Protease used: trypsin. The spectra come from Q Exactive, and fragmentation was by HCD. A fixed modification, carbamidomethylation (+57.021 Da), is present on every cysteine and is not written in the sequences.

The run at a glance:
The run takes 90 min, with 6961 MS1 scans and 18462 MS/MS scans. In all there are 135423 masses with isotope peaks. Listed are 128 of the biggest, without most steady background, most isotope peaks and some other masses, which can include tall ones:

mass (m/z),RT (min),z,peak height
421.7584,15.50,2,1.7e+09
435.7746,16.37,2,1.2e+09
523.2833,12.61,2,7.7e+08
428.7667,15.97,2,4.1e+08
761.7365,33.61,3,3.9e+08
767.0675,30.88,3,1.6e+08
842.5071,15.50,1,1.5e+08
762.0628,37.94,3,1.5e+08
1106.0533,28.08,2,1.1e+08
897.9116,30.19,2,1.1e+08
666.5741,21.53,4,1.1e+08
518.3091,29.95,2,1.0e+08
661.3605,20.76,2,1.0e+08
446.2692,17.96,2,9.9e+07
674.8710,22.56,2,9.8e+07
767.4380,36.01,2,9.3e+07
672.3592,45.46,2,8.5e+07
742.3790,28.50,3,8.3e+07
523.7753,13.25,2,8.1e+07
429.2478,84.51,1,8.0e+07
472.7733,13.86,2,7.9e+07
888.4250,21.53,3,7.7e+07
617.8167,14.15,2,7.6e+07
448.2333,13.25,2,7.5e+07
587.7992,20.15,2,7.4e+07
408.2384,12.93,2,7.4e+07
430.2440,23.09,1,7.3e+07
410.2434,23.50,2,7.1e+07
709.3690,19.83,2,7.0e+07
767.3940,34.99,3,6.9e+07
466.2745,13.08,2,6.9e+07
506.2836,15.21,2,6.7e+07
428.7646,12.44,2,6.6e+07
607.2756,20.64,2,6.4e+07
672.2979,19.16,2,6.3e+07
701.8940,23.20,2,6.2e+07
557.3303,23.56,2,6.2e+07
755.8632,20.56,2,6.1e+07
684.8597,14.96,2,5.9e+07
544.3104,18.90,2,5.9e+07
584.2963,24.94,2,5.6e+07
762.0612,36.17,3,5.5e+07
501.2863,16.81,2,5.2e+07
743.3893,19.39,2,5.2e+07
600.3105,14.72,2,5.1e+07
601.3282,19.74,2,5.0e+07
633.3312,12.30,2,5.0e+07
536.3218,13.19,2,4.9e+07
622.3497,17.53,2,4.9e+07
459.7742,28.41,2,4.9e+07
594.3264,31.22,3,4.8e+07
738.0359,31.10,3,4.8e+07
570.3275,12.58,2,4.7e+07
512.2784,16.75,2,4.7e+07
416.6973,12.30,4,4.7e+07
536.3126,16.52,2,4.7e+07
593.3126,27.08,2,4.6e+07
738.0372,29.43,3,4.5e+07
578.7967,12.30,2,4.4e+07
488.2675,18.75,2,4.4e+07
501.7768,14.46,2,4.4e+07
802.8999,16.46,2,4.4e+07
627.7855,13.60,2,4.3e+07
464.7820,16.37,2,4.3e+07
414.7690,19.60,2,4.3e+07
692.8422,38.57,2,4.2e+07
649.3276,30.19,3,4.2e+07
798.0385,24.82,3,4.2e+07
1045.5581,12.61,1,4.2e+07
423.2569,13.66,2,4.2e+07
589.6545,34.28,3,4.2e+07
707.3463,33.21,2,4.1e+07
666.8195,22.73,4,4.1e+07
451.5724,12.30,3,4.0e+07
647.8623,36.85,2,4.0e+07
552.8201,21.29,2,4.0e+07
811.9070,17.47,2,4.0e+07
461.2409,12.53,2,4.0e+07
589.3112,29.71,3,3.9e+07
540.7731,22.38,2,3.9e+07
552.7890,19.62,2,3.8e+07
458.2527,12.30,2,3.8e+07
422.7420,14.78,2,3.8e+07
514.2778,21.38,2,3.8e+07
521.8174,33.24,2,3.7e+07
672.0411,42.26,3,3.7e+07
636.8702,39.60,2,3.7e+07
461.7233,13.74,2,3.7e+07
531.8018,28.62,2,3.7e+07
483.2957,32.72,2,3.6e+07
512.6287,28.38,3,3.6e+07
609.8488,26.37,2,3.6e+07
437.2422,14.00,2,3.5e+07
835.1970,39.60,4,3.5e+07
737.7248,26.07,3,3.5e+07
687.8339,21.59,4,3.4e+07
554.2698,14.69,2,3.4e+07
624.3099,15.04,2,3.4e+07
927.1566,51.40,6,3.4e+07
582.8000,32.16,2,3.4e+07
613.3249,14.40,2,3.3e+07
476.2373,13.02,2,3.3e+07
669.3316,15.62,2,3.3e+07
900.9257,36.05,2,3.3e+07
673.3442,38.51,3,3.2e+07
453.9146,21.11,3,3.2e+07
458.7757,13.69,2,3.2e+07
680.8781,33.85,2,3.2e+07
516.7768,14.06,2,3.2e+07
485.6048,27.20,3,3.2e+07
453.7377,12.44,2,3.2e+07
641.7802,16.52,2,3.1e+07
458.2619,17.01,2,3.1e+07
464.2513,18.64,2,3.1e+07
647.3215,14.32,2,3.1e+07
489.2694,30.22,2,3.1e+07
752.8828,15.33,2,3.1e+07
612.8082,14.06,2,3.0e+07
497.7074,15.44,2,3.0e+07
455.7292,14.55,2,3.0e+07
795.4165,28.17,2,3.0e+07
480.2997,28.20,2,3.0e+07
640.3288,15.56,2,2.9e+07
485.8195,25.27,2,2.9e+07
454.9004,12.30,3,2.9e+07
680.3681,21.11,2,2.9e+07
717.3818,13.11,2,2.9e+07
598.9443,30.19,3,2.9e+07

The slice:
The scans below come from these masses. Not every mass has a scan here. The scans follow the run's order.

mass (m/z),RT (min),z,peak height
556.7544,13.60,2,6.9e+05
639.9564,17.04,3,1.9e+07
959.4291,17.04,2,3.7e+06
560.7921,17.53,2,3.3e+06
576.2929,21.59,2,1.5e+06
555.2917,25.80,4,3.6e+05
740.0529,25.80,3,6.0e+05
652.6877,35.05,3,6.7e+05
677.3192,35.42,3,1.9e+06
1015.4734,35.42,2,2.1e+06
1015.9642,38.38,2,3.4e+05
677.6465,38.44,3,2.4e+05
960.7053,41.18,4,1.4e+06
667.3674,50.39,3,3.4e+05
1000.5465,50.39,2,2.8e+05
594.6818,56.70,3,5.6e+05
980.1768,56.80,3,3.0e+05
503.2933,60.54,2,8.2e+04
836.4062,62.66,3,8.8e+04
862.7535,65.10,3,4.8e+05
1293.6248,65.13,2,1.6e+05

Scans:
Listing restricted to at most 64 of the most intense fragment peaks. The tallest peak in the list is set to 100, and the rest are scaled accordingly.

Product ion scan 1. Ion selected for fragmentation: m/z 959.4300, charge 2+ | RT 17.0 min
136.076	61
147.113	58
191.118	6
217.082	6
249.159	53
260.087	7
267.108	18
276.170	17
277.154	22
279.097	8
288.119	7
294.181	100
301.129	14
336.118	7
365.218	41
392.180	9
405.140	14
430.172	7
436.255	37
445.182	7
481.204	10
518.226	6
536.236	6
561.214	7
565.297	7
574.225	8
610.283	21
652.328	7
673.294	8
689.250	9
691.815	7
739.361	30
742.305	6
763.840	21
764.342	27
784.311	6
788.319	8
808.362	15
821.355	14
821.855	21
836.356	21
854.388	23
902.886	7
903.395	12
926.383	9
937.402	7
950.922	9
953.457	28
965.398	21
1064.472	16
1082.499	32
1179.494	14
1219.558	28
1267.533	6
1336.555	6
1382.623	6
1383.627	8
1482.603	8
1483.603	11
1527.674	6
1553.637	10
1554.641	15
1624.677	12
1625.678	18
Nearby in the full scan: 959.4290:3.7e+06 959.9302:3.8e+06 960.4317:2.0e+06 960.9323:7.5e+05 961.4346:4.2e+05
Top candidate: LYDGSYHEVDSSEAAFK
Probability: 0.99
Ions assigned:
136.076	61	immonium Y
147.113	58	y1
191.118	6	n/a
217.082	6	int. SE
249.159	53	a2
260.087	7	int. DGS
267.108	18	int. HE
276.170	17	y2-H2O
277.154	22	b2
279.097	8	int. YD
288.119	7	int. SEA
294.181	100	y2
301.129	14	int. YH
336.118	7	int. YDG
365.218	41	y3
392.180	9	b3
405.140	14	n/a
430.172	7	int. YHE
436.255	37	y4
445.182	7	int. GSYH
481.204	10	int. HEVD
518.226	6	b5-H2O
536.236	6	b5
561.214	7	n/a
565.297	7	y5
574.225	8	n/a
610.283	21	y11 2+
652.328	7	y6
673.294	8	n/a
689.250	9	n/a
691.815	7	y12 2+
739.361	30	y7
742.305	6	n/a
763.840	21	y14 2+
764.342	27	y14 2+ M+1
784.311	6	n/a
788.319	8	n/a
808.362	15	a7
821.355	14	y15 2+
821.855	21	y15 2+ M+1
836.356	21	b7
854.388	23	y8
902.886	7	y16 2+
903.395	12	y16 2+ M+1
926.383	9	n/a
937.402	7	a8
950.922	9	parent-NH3 2+
953.457	28	y9
965.398	21	b8
1064.472	16	b9
1082.499	32	y10
1179.494	14	b10
1219.558	28	y11
1267.533	6	n/a
1336.555	6	n/a
1382.623	6	y12
1383.627	8	y12 M+1
1482.603	8	b13
1483.603	11	b13 M+1
1527.674	6	n/a
1553.637	10	b14
1554.641	15	b14 M+1
1624.677	12	b15
1625.678	18	b15 M+1

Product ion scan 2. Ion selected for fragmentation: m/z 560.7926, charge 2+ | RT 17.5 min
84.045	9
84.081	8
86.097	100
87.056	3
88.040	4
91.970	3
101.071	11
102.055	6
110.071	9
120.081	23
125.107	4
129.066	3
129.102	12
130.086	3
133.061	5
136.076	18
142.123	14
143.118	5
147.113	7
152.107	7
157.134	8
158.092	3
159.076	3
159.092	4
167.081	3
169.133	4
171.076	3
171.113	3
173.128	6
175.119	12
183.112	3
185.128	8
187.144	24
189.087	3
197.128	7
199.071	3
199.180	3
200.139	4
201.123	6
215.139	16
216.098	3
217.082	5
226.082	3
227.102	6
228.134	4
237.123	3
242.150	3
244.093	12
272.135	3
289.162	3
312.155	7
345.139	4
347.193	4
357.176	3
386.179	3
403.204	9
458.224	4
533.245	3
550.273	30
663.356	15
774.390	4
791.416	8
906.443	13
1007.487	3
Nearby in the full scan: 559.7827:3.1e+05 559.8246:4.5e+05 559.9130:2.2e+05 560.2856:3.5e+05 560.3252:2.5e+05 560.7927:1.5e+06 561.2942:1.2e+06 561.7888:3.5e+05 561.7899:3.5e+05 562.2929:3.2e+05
Top candidate: LTDQIFNNR
Probability: 0.99
Ions assigned:
84.045	9	immonium Q-NH3
84.081	8	n/a
86.097	100	immonium L/I
87.056	3	immonium N
88.040	4	immonium D
91.970	3	n/a
101.071	11	immonium Q
102.055	6	n/a
110.071	9	n/a
120.081	23	immonium F
125.107	4	n/a
129.066	3	n/a
129.102	12	n/a
130.086	3	n/a
133.061	5	n/a
136.076	18	n/a
142.123	14	n/a
143.118	5	n/a
147.113	7	n/a
152.107	7	n/a
157.134	8	n/a
158.092	3	y1-NH3
159.076	3	n/a
159.092	4	n/a
167.081	3	n/a
169.133	4	n/a
171.076	3	n/a
171.113	3	n/a
173.128	6	n/a
175.119	12	y1
183.112	3	n/a
185.128	8	n/a
187.144	24	a2
189.087	3	int. TD-CO
197.128	7	b2-H2O
199.071	3	int. TD-H2O
199.180	3	n/a
200.139	4	n/a
201.123	6	n/a
215.139	16	b2
216.098	3	int. DQ-CO
217.082	5	int. TD
226.082	3	n/a
227.102	6	n/a
228.134	4	n/a
237.123	3	n/a
242.150	3	int. QI
244.093	12	int. DQ
272.135	3	y2-NH3
289.162	3	y2
312.155	7	b3-H2O
345.139	4	int. TDQ
347.193	4	n/a
357.176	3	int. DQI
386.179	3	y3-NH3
403.204	9	y3
458.224	4	b4
533.245	3	y4-NH3
550.273	30	y4
663.356	15	y5
774.390	4	y6-NH3
791.416	8	y6
906.443	13	y7
1007.487	3	y8

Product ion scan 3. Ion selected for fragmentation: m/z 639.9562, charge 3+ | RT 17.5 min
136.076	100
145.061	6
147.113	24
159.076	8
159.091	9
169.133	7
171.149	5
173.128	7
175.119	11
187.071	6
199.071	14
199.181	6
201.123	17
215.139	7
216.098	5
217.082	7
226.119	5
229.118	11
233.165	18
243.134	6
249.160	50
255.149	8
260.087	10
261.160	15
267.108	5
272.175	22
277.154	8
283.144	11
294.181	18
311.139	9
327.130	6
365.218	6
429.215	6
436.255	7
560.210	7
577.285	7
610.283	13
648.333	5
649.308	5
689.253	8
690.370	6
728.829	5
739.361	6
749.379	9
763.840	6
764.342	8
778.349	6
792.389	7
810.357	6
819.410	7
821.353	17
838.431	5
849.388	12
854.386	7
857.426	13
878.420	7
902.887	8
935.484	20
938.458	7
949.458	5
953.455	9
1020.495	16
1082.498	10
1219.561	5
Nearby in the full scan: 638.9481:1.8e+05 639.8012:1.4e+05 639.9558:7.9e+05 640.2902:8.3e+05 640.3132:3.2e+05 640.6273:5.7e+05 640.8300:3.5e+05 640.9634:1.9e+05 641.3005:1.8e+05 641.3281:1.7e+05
Same neutral mass as scan 1, at another charge and at about the same time. Recurring here: that scan's y8, y9, y10, y11, y11 2+, y14 2+, y15 2+ and y16 2+.
Top candidate: LYDGSYHEVDSSEAAFK
Probability: 0.99
Ions assigned:
136.076	100	immonium Y
145.061	6	int. GS
147.113	24	y1
159.076	8	n/a
159.091	9	n/a
169.133	7	n/a
171.149	5	n/a
173.128	7	n/a
175.119	11	n/a
187.071	6	n/a
199.071	14	int. SE-H2O
199.181	6	n/a
201.123	17	int. EV-CO
215.139	7	n/a
216.098	5	n/a
217.082	7	int. SE
226.119	5	n/a
229.118	11	int. EV
233.165	18	n/a
243.134	6	n/a
249.160	50	a2
255.149	8	n/a
260.087	10	int. DGS
261.160	15	n/a
267.108	5	int. HE
272.175	22	n/a
277.154	8	b2
283.144	11	n/a
294.181	18	y2
311.139	9	n/a
327.130	6	n/a
365.218	6	y3
429.215	6	n/a
436.255	7	y4
560.210	7	n/a
577.285	7	n/a
610.283	13	y11 2+
648.333	5	n/a
649.308	5	n/a
689.253	8	n/a
690.370	6	n/a
728.829	5	n/a
739.361	6	y7
749.379	9	n/a
763.840	6	y14 2+
764.342	8	y14 2+ M+1
778.349	6	n/a
792.389	7	n/a
810.357	6	n/a
819.410	7	n/a
821.353	17	y15 2+
838.431	5	n/a
849.388	12	n/a
854.386	7	y8
857.426	13	n/a
878.420	7	n/a
902.887	8	y16 2+
935.484	20	n/a
938.458	7	n/a
949.458	5	n/a
953.455	9	y9
1020.495	16	n/a
1082.498	10	y10
1219.561	5	y11

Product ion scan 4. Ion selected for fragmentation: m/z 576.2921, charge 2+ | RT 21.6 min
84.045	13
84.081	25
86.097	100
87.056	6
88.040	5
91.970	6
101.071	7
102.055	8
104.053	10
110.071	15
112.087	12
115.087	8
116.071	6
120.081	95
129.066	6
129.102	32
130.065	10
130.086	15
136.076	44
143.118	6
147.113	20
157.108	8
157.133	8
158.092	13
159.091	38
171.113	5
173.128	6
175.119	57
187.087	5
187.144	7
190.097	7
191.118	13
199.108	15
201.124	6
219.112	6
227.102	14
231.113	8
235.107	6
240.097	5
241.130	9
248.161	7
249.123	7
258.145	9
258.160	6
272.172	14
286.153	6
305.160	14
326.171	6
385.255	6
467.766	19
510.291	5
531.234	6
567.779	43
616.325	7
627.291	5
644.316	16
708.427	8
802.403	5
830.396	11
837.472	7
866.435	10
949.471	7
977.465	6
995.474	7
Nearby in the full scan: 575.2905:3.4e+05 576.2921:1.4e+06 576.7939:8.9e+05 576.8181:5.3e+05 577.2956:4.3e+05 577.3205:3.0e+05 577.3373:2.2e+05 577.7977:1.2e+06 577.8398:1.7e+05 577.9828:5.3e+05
Top candidate: RENMLWFR
Probability: 0.99
Ions assigned:
84.045	13	immonium E-H2O
84.081	25	n/a
86.097	100	immonium L/I
87.056	6	immonium N
88.040	5	n/a
91.970	6	n/a
101.071	7	n/a
102.055	8	immonium E
104.053	10	immonium M
110.071	15	n/a
112.087	12	immonium R-NH3
115.087	8	n/a
116.071	6	n/a
120.081	95	immonium F
129.066	6	n/a
129.102	32	n/a
130.065	10	n/a
130.086	15	n/a
136.076	44	n/a
143.118	6	n/a
147.113	20	n/a
157.108	8	y1-H2O
157.133	8	n/a
158.092	13	y1-NH3
159.091	38	immonium W
171.113	5	n/a
173.128	6	n/a
175.119	57	y1
187.087	5	n/a
187.144	7	n/a
190.097	7	n/a
191.118	13	n/a
199.108	15	n/a
201.124	6	n/a
219.112	6	n/a
227.102	14	n/a
231.113	8	n/a
235.107	6	n/a
240.097	5	n/a
241.130	9	n/a
248.161	7	n/a
249.123	7	n/a
258.145	9	n/a
258.160	6	a2
272.172	14	n/a
286.153	6	b2
305.160	14	y2-NH3
326.171	6	n/a
385.255	6	n/a
467.766	19	n/a
510.291	5	n/a
531.234	6	b4
567.779	43	parent-NH3 2+
616.325	7	a5
627.291	5	b5-NH3
644.316	16	b5
708.427	8	n/a
802.403	5	a6
830.396	11	b6
837.472	7	n/a
866.435	10	y6
949.471	7	a7
977.465	6	b7
995.474	7	y7

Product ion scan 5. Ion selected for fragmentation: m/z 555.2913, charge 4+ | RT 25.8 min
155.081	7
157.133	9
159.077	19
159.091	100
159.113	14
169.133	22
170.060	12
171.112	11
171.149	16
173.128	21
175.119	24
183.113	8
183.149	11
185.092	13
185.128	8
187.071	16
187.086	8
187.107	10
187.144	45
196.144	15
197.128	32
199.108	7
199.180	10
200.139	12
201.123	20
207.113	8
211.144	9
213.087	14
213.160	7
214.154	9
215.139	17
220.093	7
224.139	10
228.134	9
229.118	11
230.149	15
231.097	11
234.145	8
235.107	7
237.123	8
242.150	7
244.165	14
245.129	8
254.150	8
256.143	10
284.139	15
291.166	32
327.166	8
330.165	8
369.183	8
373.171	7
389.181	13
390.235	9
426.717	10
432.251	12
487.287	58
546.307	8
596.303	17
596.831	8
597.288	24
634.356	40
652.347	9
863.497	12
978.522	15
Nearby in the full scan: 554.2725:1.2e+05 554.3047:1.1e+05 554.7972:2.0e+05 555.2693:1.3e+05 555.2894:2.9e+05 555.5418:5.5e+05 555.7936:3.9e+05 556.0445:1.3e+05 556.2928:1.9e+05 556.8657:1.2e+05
Top candidate: QLKEDPWETIDTKFPVGSK
Probability: 0.99
Ions assigned:
155.081	7	n/a
157.133	9	n/a
159.077	19	n/a
159.091	100	immonium W
159.113	14	n/a
169.133	22	n/a
170.060	12	n/a
171.112	11	n/a
171.149	16	n/a
173.128	21	n/a
175.119	24	n/a
183.113	8	n/a
183.149	11	n/a
185.092	13	n/a
185.128	8	n/a
187.071	16	n/a
187.086	8	n/a
187.107	10	y4-NH3 2+
187.144	45	n/a
196.144	15	n/a
197.128	32	n/a
199.108	7	n/a
199.180	10	n/a
200.139	12	n/a
201.123	20	n/a
207.113	8	n/a
211.144	9	n/a
213.087	14	n/a
213.160	7	n/a
214.154	9	a2
215.139	17	n/a
220.093	7	n/a
224.139	10	b2-H2O
228.134	9	n/a
229.118	11	n/a
230.149	15	n/a
231.097	11	n/a
234.145	8	y2
235.107	7	n/a
237.123	8	n/a
242.150	7	b2
244.165	14	n/a
245.129	8	n/a
254.150	8	int. PVG
256.143	10	n/a
284.139	15	n/a
291.166	32	y3
327.166	8	n/a
330.165	8	int. TID
369.183	8	n/a
373.171	7	int. KED
389.181	13	n/a
390.235	9	y4
426.717	10	n/a
432.251	12	y8 2+
487.287	58	y5
546.307	8	y10 2+
596.303	17	b5-H2O
596.831	8	y11 2+
597.288	24	b5-NH3
634.356	40	y6
652.347	9	y12-H2O 2+
863.497	12	y8
978.522	15	y9

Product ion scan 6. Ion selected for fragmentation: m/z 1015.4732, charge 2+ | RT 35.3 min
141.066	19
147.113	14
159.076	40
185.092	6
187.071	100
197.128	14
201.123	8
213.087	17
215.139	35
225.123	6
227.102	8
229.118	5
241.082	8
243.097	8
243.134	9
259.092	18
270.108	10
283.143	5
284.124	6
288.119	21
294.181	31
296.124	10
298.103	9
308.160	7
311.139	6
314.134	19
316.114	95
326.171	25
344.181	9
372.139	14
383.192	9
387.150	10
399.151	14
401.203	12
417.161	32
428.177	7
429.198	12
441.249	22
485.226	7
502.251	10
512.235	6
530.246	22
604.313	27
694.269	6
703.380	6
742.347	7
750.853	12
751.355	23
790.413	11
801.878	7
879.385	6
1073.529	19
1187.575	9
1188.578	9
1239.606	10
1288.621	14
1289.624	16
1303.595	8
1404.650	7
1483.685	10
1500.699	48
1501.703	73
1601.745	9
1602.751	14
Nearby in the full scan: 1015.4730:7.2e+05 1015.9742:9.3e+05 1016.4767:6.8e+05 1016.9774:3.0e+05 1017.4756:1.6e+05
Top candidate: GEEITPDTNGPESVYFFK
Probability: 0.99
Ions assigned:
141.066	19	n/a
147.113	14	y1
159.076	40	a2
185.092	6	int. PD-CO
187.071	100	b2
197.128	14	int. IT-H2O
201.123	8	n/a
213.087	17	int. PD
215.139	35	int. IT
225.123	6	int. EI-H2O
227.102	8	int. PE
229.118	5	n/a
241.082	8	int. EE-H2O
243.097	8	n/a
243.134	9	int. EI
259.092	18	int. EE
270.108	10	n/a
283.143	5	int. YF-CO
284.124	6	int. GPE
288.119	21	a3
294.181	31	y2
296.124	10	int. TPD-H2O
298.103	9	b3-H2O
308.160	7	n/a
311.139	6	int. YF
314.134	19	int. TPD
316.114	95	b3
326.171	25	int. EIT-H2O
344.181	9	int. EIT
372.139	14	n/a
383.192	9	n/a
387.150	10	n/a
399.151	14	n/a
401.203	12	a4
417.161	32	n/a
428.177	7	int. PDTN
429.198	12	b4
441.249	22	y3
485.226	7	n/a
502.251	10	a5
512.235	6	b5-H2O
530.246	22	b5
604.313	27	y4
694.269	6	n/a
703.380	6	y5
742.347	7	y13-NH3 2+
750.853	12	y13 2+
751.355	23	n/a
790.413	11	y6
801.878	7	n/a
879.385	6	n/a
1073.529	19	y9
1187.575	9	y10
1188.578	9	y10 M+1
1239.606	10	n/a
1288.621	14	y11
1289.624	16	y11 M+1
1303.595	8	n/a
1404.650	7	n/a
1483.685	10	y13-NH3
1500.699	48	y13
1501.703	73	y13 M+1
1601.745	9	y14
1602.751	14	y14 M+1

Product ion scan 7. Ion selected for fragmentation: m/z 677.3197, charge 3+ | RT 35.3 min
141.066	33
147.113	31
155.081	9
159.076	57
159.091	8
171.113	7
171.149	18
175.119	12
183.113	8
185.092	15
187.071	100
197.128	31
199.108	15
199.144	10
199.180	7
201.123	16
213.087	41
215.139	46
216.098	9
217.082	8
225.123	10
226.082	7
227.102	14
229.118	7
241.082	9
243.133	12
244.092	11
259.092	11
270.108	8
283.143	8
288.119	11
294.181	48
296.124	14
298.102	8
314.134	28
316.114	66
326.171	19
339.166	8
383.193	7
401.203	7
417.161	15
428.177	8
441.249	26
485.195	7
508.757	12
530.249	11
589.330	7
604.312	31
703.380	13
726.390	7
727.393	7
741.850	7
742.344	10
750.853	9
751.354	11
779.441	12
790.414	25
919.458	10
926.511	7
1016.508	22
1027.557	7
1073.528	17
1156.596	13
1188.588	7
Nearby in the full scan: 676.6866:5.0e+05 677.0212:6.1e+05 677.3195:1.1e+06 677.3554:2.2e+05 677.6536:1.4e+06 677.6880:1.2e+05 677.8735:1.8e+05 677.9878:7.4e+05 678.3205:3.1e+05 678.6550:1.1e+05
The same neutral mass as scan 6, at another charge and at about the same time. Shared peaks include that scan's y1, y2, y3, y4, y5, y6, y9 and y13 2+.
Top candidate: GEEITPDTNGPESVYFFK
Probability: 0.99
Ions assigned:
141.066	33	n/a
147.113	31	y1
155.081	9	int. GP
159.076	57	a2
159.091	8	n/a
171.113	7	int. TP-CO
171.149	18	n/a
175.119	12	n/a
183.113	8	n/a
185.092	15	int. PD-CO
187.071	100	b2
197.128	31	int. IT-H2O
199.108	15	int. TP
199.144	10	n/a
199.180	7	n/a
201.123	16	n/a
213.087	41	int. PD
215.139	46	int. IT
216.098	9	int. TN
217.082	8	int. DT
225.123	10	int. EI-H2O
226.082	7	n/a
227.102	14	int. PE
229.118	7	n/a
241.082	9	int. EE-H2O
243.133	12	int. EI
244.092	11	n/a
259.092	11	int. EE
270.108	8	n/a
283.143	8	n/a
288.119	11	a3
294.181	48	y2
296.124	14	int. TPD-H2O
298.102	8	b3-H2O
314.134	28	int. TPD
316.114	66	b3
326.171	19	n/a
339.166	8	n/a
383.193	7	n/a
401.203	7	n/a
417.161	15	n/a
428.177	8	int. PDTN
441.249	26	y3
485.195	7	int. PDTNG
508.757	12	y8 2+
530.249	11	b5
589.330	7	n/a
604.312	31	y4
703.380	13	y5
726.390	7	n/a
727.393	7	n/a
741.850	7	y13-H2O 2+
742.344	10	y13-NH3 2+
750.853	9	y13 2+
751.354	11	y13 2+ M+1
779.441	12	n/a
790.414	25	y6
919.458	10	y7
926.511	7	n/a
1016.508	22	y8
1027.557	7	n/a
1073.528	17	y9
1156.596	13	n/a
1188.588	7	n/a

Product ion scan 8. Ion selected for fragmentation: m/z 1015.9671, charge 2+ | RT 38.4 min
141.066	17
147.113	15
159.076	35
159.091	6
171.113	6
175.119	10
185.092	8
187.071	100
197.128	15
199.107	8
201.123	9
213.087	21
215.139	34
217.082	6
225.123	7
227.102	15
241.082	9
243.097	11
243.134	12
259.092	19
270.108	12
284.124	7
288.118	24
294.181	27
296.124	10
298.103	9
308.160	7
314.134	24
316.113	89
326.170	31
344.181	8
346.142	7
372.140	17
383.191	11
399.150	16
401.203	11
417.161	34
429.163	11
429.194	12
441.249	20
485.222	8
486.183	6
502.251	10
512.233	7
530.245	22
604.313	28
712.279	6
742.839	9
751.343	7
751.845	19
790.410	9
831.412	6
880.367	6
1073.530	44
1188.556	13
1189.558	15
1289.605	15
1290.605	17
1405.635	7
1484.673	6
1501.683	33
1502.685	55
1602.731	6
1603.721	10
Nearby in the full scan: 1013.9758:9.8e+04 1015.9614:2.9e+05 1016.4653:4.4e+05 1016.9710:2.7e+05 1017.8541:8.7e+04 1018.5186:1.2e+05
Relative to scan 7, this peptide measures about 0.98 Da heavier. Shared peaks include that scan's b3, b5, y1, y2, y3, y4, y6 and y9. Shifted by that mass, divided by the ion's charge: scan 7's y13 2+ to 751.343.
Top candidate: GEEITPDTN[Deamidated]GPESVYFFK
Probability: 0.99
Ions assigned:
141.066	17	n/a
147.113	15	y1
159.076	35	a2
159.091	6	n/a
171.113	6	int. TP-CO
175.119	10	n/a
185.092	8	int. PD-CO
187.071	100	b2
197.128	15	int. IT-H2O
199.107	8	int. TP
201.123	9	n/a
213.087	21	int. PD
215.139	34	int. IT
217.082	6	int. DT
225.123	7	int. EI-H2O
227.102	15	int. PE
241.082	9	int. EE-H2O
243.097	11	n/a
243.134	12	int. EI
259.092	19	int. EE
270.108	12	int. N[Deamidated]GP
284.124	7	int. GPE
288.118	24	a3
294.181	27	y2
296.124	10	int. TPD-H2O
298.103	9	b3-H2O
308.160	7	n/a
314.134	24	int. TPD
316.113	89	b3
326.170	31	int. EIT-H2O
344.181	8	int. EIT
346.142	7	n/a
372.140	17	n/a
383.191	11	n/a
399.150	16	int. N[Deamidated]GPE
401.203	11	a4
417.161	34	n/a
429.163	11	int. PDTN[Deamidated]
429.194	12	b4
441.249	20	y3
485.222	8	n/a
486.183	6	int. PDTN[Deamidated]G
502.251	10	a5
512.233	7	b5-H2O
530.245	22	b5
604.313	28	y4
712.279	6	n/a
742.839	9	y13-NH3 2+
751.343	7	y13 2+
751.845	19	n/a
790.410	9	y6
831.412	6	n/a
880.367	6	n/a
1073.530	44	y9
1188.556	13	y10
1189.558	15	y10 M+1
1289.605	15	y11
1290.605	17	y11 M+1
1405.635	7	n/a
1484.673	6	n/a
1501.683	33	y13
1502.685	55	y13 M+1
1602.731	6	y14
1603.721	10	n/a

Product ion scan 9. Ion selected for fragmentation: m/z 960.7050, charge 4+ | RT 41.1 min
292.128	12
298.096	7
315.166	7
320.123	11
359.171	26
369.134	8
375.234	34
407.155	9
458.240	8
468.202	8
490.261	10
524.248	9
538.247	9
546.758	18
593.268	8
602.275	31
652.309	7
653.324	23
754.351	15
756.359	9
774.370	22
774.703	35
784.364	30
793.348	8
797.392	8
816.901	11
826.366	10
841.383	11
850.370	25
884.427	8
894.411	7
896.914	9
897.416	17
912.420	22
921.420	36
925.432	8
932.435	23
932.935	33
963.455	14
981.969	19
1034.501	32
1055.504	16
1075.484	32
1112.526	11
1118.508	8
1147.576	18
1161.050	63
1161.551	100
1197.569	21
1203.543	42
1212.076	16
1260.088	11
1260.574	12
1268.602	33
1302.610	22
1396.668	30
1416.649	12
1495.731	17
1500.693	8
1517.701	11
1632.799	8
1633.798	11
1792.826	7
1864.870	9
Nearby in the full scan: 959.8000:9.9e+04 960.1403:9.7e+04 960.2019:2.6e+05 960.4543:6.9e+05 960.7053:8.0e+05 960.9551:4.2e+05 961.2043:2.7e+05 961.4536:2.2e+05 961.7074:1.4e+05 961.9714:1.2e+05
Top candidate: FGDSPIHSAYQVNTPNFVACHVQAYLHMYDVTR isolated at M+2
Probability: 0.90
Could also be: FGDSPIHSAYQVNTPN[Deamidated]FVACHVQAYLHMYDVTR isolated at M+1 - 0.05
A deamidated peptide is hard to tell from a heavier isotope of the unmodified one.
Ions assigned (top candidate):
292.128	12	a3
298.096	7	int. CH
315.166	7	int. VNT
320.123	11	b3
359.171	26	int. PNF
369.134	8	int. ACH
375.234	34	y3
407.155	9	b4
458.240	8	int. PNFV
468.202	8	int. VACH
490.261	10	y4
524.248	9	n/a
538.247	9	b10 2+
546.758	18	n/a
593.268	8	b11-H2O 2+
602.275	31	b11 2+
652.309	7	n/a
653.324	23	y5
754.351	15	b7
756.359	9	n/a
774.370	22	y19 3+
774.703	35	y19 3+ M+1
784.364	30	y6
793.348	8	n/a
797.392	8	n/a
816.901	11	y13 2+
826.366	10	n/a
841.383	11	b8
850.370	25	n/a
884.427	8	a9
894.411	7	b9-H2O
896.914	9	y14 2+
897.416	17	y14 2+ M+1
912.420	22	b9
921.420	36	y7
925.432	8	n/a
932.435	23	y15 2+
932.935	33	y15 2+ M+1
963.455	14	n/a
981.969	19	y16 2+
1034.501	32	y8
1055.504	16	y17 2+
1075.484	32	b10
1112.526	11	y18 2+
1118.508	8	n/a
1147.576	18	n/a
1161.050	63	y19 2+
1161.551	100	y19 2+ M+1
1197.569	21	y9
1203.543	42	b11
1212.076	16	n/a
1260.088	11	y21-NH3 2+
1260.574	12	n/a
1268.602	33	y10
1302.610	22	b12
1396.668	30	y11
1416.649	12	b13
1495.731	17	y12
1500.693	8	n/a
1517.701	11	b14
1632.799	8	y13
1633.798	11	y13 M+1
1792.826	7	y14
1864.870	9	n/a

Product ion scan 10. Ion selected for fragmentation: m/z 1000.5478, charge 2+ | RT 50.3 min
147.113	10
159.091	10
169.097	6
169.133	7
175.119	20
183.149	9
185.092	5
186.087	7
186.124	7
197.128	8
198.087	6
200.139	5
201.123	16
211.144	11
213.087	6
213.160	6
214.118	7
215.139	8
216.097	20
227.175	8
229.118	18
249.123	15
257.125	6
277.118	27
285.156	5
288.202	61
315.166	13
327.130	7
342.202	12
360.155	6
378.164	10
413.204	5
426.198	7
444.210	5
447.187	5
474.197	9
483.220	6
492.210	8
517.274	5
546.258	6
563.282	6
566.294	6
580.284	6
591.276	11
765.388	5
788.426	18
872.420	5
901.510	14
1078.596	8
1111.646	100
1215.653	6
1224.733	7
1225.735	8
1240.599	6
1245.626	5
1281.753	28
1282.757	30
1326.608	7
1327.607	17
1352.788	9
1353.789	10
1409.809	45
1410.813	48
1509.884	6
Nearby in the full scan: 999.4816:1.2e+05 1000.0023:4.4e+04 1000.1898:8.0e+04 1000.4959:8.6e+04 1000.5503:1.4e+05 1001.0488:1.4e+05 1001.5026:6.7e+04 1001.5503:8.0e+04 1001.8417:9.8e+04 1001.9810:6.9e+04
Top candidate: FETNVGAGLPIIGTINDLR
Probability: 0.99
Ions assigned:
147.113	10	n/a
159.091	10	n/a
169.097	6	n/a
169.133	7	n/a
175.119	20	y1
183.149	9	int. LP-CO
185.092	5	n/a
186.087	7	int. GAG
186.124	7	int. NV-CO
197.128	8	int. TI-H2O
198.087	6	int. TN-H2O
200.139	5	n/a
201.123	16	int. DL-CO
211.144	11	int. LP
213.087	6	n/a
213.160	6	n/a
214.118	7	int. NV
215.139	8	int. TI
216.097	20	int. TN
227.175	8	int. II
229.118	18	int. DL
249.123	15	a2
257.125	6	n/a
277.118	27	b2
285.156	5	int. VGAG
288.202	61	y2
315.166	13	int. TNV
327.130	7	n/a
342.202	12	n/a
360.155	6	b3-H2O
378.164	10	b3
413.204	5	n/a
426.198	7	n/a
444.210	5	int. ETNV
447.187	5	n/a
474.197	9	b4-H2O
483.220	6	n/a
492.210	8	b4
517.274	5	y4
546.258	6	n/a
563.282	6	a5
566.294	6	n/a
580.284	6	n/a
591.276	11	b5
765.388	5	n/a
788.426	18	y7
872.420	5	b9-NH3
901.510	14	y8
1078.596	8	n/a
1111.646	100	y10
1215.653	6	n/a
1224.733	7	y11
1225.735	8	y11 M+1
1240.599	6	n/a
1245.626	5	n/a
1281.753	28	y12
1282.757	30	y12 M+1
1326.608	7	n/a
1327.607	17	n/a
1352.788	9	y13
1353.789	10	y13 M+1
1409.809	45	y14
1410.813	48	y14 M+1
1509.884	6	n/a

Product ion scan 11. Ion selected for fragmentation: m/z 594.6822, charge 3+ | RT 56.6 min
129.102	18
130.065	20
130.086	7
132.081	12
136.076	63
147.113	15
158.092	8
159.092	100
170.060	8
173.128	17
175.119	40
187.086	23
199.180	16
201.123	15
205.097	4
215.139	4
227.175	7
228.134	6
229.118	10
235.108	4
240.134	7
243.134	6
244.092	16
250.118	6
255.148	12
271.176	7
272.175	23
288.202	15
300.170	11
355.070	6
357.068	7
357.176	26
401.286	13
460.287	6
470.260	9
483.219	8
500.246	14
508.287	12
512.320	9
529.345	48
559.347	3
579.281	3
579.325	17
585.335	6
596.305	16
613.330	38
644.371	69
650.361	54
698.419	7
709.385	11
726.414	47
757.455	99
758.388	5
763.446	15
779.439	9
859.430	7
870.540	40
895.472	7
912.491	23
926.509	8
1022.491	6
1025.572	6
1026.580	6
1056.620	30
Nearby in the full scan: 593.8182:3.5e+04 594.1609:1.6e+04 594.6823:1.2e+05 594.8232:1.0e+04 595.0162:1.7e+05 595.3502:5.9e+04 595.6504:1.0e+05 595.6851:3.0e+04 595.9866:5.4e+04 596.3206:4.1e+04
Top candidate: KQENLIWILDQILR
Probability: 0.99
Ions assigned:
129.102	18	n/a
130.065	20	n/a
130.086	7	n/a
132.081	12	n/a
136.076	63	n/a
147.113	15	n/a
158.092	8	y1-NH3
159.092	100	immonium W
170.060	8	n/a
173.128	17	n/a
175.119	40	y1
187.086	23	n/a
199.180	16	int. LI-CO
201.123	15	int. LD-CO
205.097	4	n/a
215.139	4	n/a
227.175	7	int. LI
228.134	6	int. NL
229.118	10	int. LD
235.108	4	n/a
240.134	7	b2-NH3
243.134	6	n/a
244.092	16	int. EN
250.118	6	n/a
255.148	12	n/a
271.176	7	y2-NH3
272.175	23	int. IW-CO
288.202	15	y2
300.170	11	int. IW
355.070	6	n/a
357.068	7	n/a
357.176	26	int. ENL
401.286	13	y3
460.287	6	n/a
470.260	9	int. ENLI
483.219	8	b4-NH3
500.246	14	b4
508.287	12	n/a
512.320	9	y4-NH3
529.345	48	y4
559.347	3	n/a
579.281	3	n/a
579.325	17	n/a
585.335	6	a5
596.305	16	b5-NH3
613.330	38	b5
644.371	69	y5
650.361	54	n/a
698.419	7	a6
709.385	11	b6-NH3
726.414	47	b6
757.455	99	y6
758.388	5	n/a
763.446	15	y12 2+
779.439	9	n/a
859.430	7	n/a
870.540	40	y7
895.472	7	b7-NH3
912.491	23	b7
926.509	8	n/a
1022.491	6	n/a
1025.572	6	b8
1026.580	6	b8 M+1
1056.620	30	y8

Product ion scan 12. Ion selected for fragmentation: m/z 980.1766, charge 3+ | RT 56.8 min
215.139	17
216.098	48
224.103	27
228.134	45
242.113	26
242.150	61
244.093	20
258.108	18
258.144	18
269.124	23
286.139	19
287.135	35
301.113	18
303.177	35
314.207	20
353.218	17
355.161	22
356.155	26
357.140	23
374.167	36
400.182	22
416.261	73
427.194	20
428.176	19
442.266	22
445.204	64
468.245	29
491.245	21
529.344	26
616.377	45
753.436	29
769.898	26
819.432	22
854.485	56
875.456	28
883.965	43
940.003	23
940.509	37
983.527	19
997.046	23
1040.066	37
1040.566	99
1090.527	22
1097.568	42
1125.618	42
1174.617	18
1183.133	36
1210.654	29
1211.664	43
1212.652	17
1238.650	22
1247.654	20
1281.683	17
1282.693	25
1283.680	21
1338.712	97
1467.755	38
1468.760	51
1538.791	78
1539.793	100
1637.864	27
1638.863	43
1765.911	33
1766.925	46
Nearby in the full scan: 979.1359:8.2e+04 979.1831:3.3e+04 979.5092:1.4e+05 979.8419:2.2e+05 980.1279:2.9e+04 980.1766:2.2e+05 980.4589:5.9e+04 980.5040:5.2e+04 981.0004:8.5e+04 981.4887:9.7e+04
Top candidate: ASDNAQDGVSLIQVAEGALNETHSILQR isolated at M+2
Probability: 0.80
Could also be: ASDN[Deamidated]AQDGVSLIQVAEGALNETHSILQR isolated at M+1 - 0.05; another sequence or form - 0.15
A deamidated peptide is hard to tell from a heavier isotope of the unmodified one.
Ions assigned (top candidate):
215.139	17	n/a
216.098	48	n/a
224.103	27	n/a
228.134	45	n/a
242.113	26	n/a
242.150	61	int. GAL
244.093	20	n/a
258.108	18	int. AEG
258.144	18	n/a
269.124	23	n/a
286.139	19	n/a
287.135	35	n/a
301.113	18	int. DNA
303.177	35	y2
314.207	20	int. SLI
353.218	17	n/a
355.161	22	n/a
356.155	26	n/a
357.140	23	n/a
374.167	36	n/a
400.182	22	int. QDGV
416.261	73	y3
427.194	20	n/a
428.176	19	n/a
442.266	22	int. SLIQ
445.204	64	n/a
468.245	29	n/a
491.245	21	n/a
529.344	26	y4
616.377	45	y5
753.436	29	y6
769.898	26	y14 2+
819.432	22	y15 2+
854.485	56	y7
875.456	28	n/a
883.965	43	n/a
940.003	23	y17 2+
940.509	37	y17 2+ M+1
983.527	19	y8
997.046	23	n/a
1040.066	37	y19 2+
1040.566	99	y19 2+ M+1
1090.527	22	n/a
1097.568	42	y9
1125.618	42	n/a
1174.617	18	n/a
1183.133	36	n/a
1210.654	29	y10
1211.664	43	y10 M+1
1212.652	17	n/a
1238.650	22	n/a
1247.654	20	n/a
1281.683	17	y11
1282.693	25	y11 M+1
1283.680	21	n/a
1338.712	97	y12
1467.755	38	y13
1468.760	51	y13 M+1
1538.791	78	y14
1539.793	100	y14 M+1
1637.864	27	y15
1638.863	43	y15 M+1
1765.911	33	y16
1766.925	46	y16 M+1

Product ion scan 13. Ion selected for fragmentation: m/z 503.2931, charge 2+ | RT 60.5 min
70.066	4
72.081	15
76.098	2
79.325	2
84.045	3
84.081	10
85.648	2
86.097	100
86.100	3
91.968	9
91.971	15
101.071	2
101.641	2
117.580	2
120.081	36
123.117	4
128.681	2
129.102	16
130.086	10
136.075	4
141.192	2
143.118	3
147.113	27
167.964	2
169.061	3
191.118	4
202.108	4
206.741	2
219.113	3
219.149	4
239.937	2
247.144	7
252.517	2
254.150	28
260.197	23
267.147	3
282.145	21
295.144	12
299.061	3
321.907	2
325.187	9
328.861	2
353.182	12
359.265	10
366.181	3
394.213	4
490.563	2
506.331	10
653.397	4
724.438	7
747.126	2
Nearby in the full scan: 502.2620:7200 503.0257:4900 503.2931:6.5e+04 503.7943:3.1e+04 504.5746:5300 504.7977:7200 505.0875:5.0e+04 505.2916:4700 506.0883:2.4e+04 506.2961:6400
Top candidate: [Gln->pyro-Glu]-QGIAFFVLK
Probability: 0.99
Ions assigned:
70.066	4	n/a
72.081	15	immonium V
76.098	2	n/a
79.325	2	n/a
84.045	3	a1
84.081	10	immonium K-NH3
85.648	2	n/a
86.097	100	immonium L/I
86.100	3	n/a
91.968	9	n/a
91.971	15	n/a
101.071	2	immonium Q
101.641	2	n/a
117.580	2	n/a
120.081	36	immonium F
123.117	4	n/a
128.681	2	n/a
129.102	16	y1-H2O
130.086	10	y1-NH3
136.075	4	n/a
141.192	2	n/a
143.118	3	n/a
147.113	27	y1
167.964	2	n/a
169.061	3	b2
191.118	4	int. AF-CO
202.108	4	n/a
206.741	2	n/a
219.113	3	int. AF
219.149	4	int. FV-CO
239.937	2	n/a
247.144	7	int. FV
252.517	2	n/a
254.150	28	a3
260.197	23	y2
267.147	3	int. FF-CO
282.145	21	b3
295.144	12	int. FF
299.061	3	n/a
321.907	2	n/a
325.187	9	a4
328.861	2	n/a
353.182	12	b4
359.265	10	y3
366.181	3	int. AFF
394.213	4	int. FFV
490.563	2	n/a
506.331	10	y4
653.397	4	y5
724.438	7	y6
747.126	2	n/a

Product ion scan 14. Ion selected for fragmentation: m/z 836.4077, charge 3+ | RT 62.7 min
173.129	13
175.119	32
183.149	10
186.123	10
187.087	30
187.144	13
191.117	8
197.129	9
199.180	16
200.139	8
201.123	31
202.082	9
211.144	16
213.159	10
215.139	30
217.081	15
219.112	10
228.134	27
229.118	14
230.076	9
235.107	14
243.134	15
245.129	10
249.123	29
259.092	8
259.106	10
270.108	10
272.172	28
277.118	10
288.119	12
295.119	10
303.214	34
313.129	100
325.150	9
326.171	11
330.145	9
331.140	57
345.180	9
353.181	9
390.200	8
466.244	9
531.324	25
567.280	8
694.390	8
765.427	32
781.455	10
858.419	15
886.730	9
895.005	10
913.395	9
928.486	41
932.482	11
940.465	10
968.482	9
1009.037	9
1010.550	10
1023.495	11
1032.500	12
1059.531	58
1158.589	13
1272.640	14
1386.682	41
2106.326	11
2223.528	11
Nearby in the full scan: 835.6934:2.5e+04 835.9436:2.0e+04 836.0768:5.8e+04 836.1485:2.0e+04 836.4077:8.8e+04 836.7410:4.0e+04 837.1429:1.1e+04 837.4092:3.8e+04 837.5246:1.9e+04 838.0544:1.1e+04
Top candidate: GSWIEFATDINNVMYAYIDRK isolated at M+1
Probability: 0.98
Ions assigned:
173.129	13	n/a
175.119	32	n/a
183.149	10	n/a
186.123	10	n/a
187.087	30	n/a
187.144	13	n/a
191.117	8	int. FA-CO
197.129	9	n/a
199.180	16	n/a
200.139	8	int. IN-CO
201.123	31	int. DI-CO
202.082	9	n/a
211.144	16	n/a
213.159	10	n/a
215.139	30	int. IE-CO
217.081	15	int. TD
219.112	10	int. FA
228.134	27	int. IN
229.118	14	int. DI
230.076	9	n/a
235.107	14	int. YA
243.134	15	int. IE
245.129	10	n/a
249.123	29	int. EF-CO
259.092	8	n/a
259.106	10	int. EF-H2O
270.108	10	int. ATD-H2O
272.172	28	n/a
277.118	10	int. EF
288.119	12	int. ATD
295.119	10	n/a
303.214	34	y2
313.129	100	b3-H2O
325.150	9	n/a
326.171	11	n/a
330.145	9	n/a
331.140	57	b3
345.180	9	n/a
353.181	9	n/a
390.200	8	int. IEF
466.244	9	n/a
531.324	25	y4
567.280	8	n/a
694.390	8	y5
765.427	32	y6
781.455	10	n/a
858.419	15	y14 2+
886.730	9	n/a
895.005	10	n/a
913.395	9	n/a
928.486	41	y7
932.482	11	n/a
940.465	10	n/a
968.482	9	n/a
1009.037	9	n/a
1010.550	10	n/a
1023.495	11	y17-NH3 2+
1032.500	12	n/a
1059.531	58	y8
1158.589	13	y9
1272.640	14	y10
1386.682	41	y11
2106.326	11	n/a
2223.528	11	n/a

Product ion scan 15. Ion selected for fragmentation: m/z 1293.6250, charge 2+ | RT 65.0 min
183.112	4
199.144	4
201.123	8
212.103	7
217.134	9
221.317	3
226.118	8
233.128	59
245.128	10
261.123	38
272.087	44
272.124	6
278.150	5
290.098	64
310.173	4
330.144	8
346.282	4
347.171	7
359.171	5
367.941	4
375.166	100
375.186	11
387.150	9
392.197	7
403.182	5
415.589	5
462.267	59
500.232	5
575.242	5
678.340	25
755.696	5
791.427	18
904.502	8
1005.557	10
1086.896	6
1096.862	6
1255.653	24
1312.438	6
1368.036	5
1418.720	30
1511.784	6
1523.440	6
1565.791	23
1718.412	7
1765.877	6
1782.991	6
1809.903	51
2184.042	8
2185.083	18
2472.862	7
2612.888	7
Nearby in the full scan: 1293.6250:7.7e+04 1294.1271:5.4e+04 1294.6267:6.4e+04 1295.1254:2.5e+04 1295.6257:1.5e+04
Top candidate: SSDIPYNPFFYSYTLLTDSSIR
Probability: 0.99
Ions assigned:
183.112	4	int. SI-H2O
199.144	4	n/a
201.123	8	int. SI
212.103	7	int. NP
217.134	9	int. PF-CO
221.317	3	n/a
226.118	8	n/a
233.128	59	int. PY-CO
245.128	10	int. PF
261.123	38	int. PY
272.087	44	b3-H2O
272.124	6	n/a
278.150	5	n/a
290.098	64	b3
310.173	4	n/a
330.144	8	n/a
346.282	4	n/a
347.171	7	n/a
359.171	5	int. NPF
367.941	4	n/a
375.166	100	int. PYN
375.186	11	a4
387.150	9	n/a
392.197	7	int. PFF
403.182	5	b4
415.589	5	n/a
462.267	59	y4
500.232	5	b5
575.242	5	n/a
678.340	25	y6
755.696	5	n/a
791.427	18	y7
904.502	8	y8
1005.557	10	y9
1086.896	6	n/a
1096.862	6	n/a
1255.653	24	y11
1312.438	6	n/a
1368.036	5	n/a
1418.720	30	y12
1511.784	6	n/a
1523.440	6	n/a
1565.791	23	y13
1718.412	7	n/a
1765.877	6	n/a
1782.991	6	n/a
1809.903	51	y15
2184.042	8	n/a
2185.083	18	n/a
2472.862	7	n/a
2612.888	7	n/a

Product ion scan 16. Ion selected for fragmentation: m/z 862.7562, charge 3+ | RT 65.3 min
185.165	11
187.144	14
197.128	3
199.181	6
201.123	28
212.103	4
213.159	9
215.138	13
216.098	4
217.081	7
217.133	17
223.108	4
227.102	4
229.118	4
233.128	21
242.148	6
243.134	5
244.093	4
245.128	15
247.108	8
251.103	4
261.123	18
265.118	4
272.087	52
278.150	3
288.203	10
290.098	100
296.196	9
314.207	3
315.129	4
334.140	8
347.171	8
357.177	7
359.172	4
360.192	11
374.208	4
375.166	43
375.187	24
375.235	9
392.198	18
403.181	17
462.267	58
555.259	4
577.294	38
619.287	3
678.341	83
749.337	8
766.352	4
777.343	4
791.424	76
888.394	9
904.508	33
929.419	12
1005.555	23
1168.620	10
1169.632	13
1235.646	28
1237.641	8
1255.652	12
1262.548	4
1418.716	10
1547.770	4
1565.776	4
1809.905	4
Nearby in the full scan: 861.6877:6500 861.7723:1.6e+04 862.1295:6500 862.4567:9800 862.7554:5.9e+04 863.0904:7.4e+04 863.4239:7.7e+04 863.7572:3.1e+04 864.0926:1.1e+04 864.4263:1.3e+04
Same neutral mass as scan 15, at another charge and at about the same time. Recurring here: scan 15's y6, y7, y8, y9, y11, y12, y13 and y15.
Top candidate: SSDIPYNPFFYSYTLLTDSSIR
Probability: 0.99
Ions assigned:
185.165	11	n/a
187.144	14	int. TL-CO
197.128	3	int. TL-H2O
199.181	6	n/a
201.123	28	int. SI
212.103	4	int. NP
213.159	9	n/a
215.138	13	int. TL
216.098	4	n/a
217.081	7	int. TD
217.133	17	int. PF-CO
223.108	4	int. YS-CO
227.102	4	n/a
229.118	4	int. DI
233.128	21	int. PY-CO
242.148	6	n/a
243.134	5	n/a
244.093	4	n/a
245.128	15	int. PF
247.108	8	int. YT-H2O
251.103	4	int. YS
261.123	18	int. PY
265.118	4	int. YT
272.087	52	b3-H2O
278.150	3	n/a
288.203	10	y2
290.098	100	b3
296.196	9	n/a
314.207	3	n/a
315.129	4	n/a
334.140	8	n/a
347.171	8	n/a
357.177	7	n/a
359.172	4	int. NPF
360.192	11	n/a
374.208	4	int. IPY
375.166	43	int. PYN
375.187	24	a4
375.235	9	y3
392.198	18	int. PFF
403.181	17	b4
462.267	58	y4
555.259	4	int. PFFY
577.294	38	y5
619.287	3	int. PYNPF
678.341	83	y6
749.337	8	n/a
766.352	4	int. PYNPFF
777.343	4	b7
791.424	76	y7
888.394	9	n/a
904.508	33	y8
929.419	12	n/a
1005.555	23	y9
1168.620	10	y10
1169.632	13	y10 M+1
1235.646	28	n/a
1237.641	8	y11-H2O
1255.652	12	y11
1262.548	4	n/a
1418.716	10	y12
1547.770	4	y13-H2O
1565.776	4	y13
1809.905	4	y15

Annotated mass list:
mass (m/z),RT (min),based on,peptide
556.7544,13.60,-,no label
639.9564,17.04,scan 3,LYDGSYHEVDSSEAAFK
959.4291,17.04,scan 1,LYDGSYHEVDSSEAAFK
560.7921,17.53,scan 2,LTDQIFNNR
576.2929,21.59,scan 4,RENMLWFR
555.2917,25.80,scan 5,QLKEDPWETIDTKFPVGSK
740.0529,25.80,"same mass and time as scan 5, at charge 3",QLKEDPWETIDTKFPVGSK
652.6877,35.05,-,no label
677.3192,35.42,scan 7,GEEITPDTNGPESVYFFK
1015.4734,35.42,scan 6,GEEITPDTNGPESVYFFK
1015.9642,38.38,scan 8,GEEITPDTN[Deamidated]GPESVYFFK
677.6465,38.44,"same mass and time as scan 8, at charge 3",GEEITPDTN[Deamidated]GPESVYFFK
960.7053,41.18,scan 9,FGDSPIHSAYQVNTPNFVACHVQAYLHMYDVTR isolated at M+2
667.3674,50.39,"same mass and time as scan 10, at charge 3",FETNVGAGLPIIGTINDLR
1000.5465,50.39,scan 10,FETNVGAGLPIIGTINDLR
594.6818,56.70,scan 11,KQENLIWILDQILR
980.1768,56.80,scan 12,ASDNAQDGVSLIQVAEGALNETHSILQR isolated at M+2 (uncertain)
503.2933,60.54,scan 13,[Gln->pyro-Glu]-QGIAFFVLK
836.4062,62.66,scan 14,GSWIEFATDINNVMYAYIDRK isolated at M+1
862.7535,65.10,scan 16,SSDIPYNPFFYSYTLLTDSSIR
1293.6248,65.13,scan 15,SSDIPYNPFFYSYTLLTDSSIR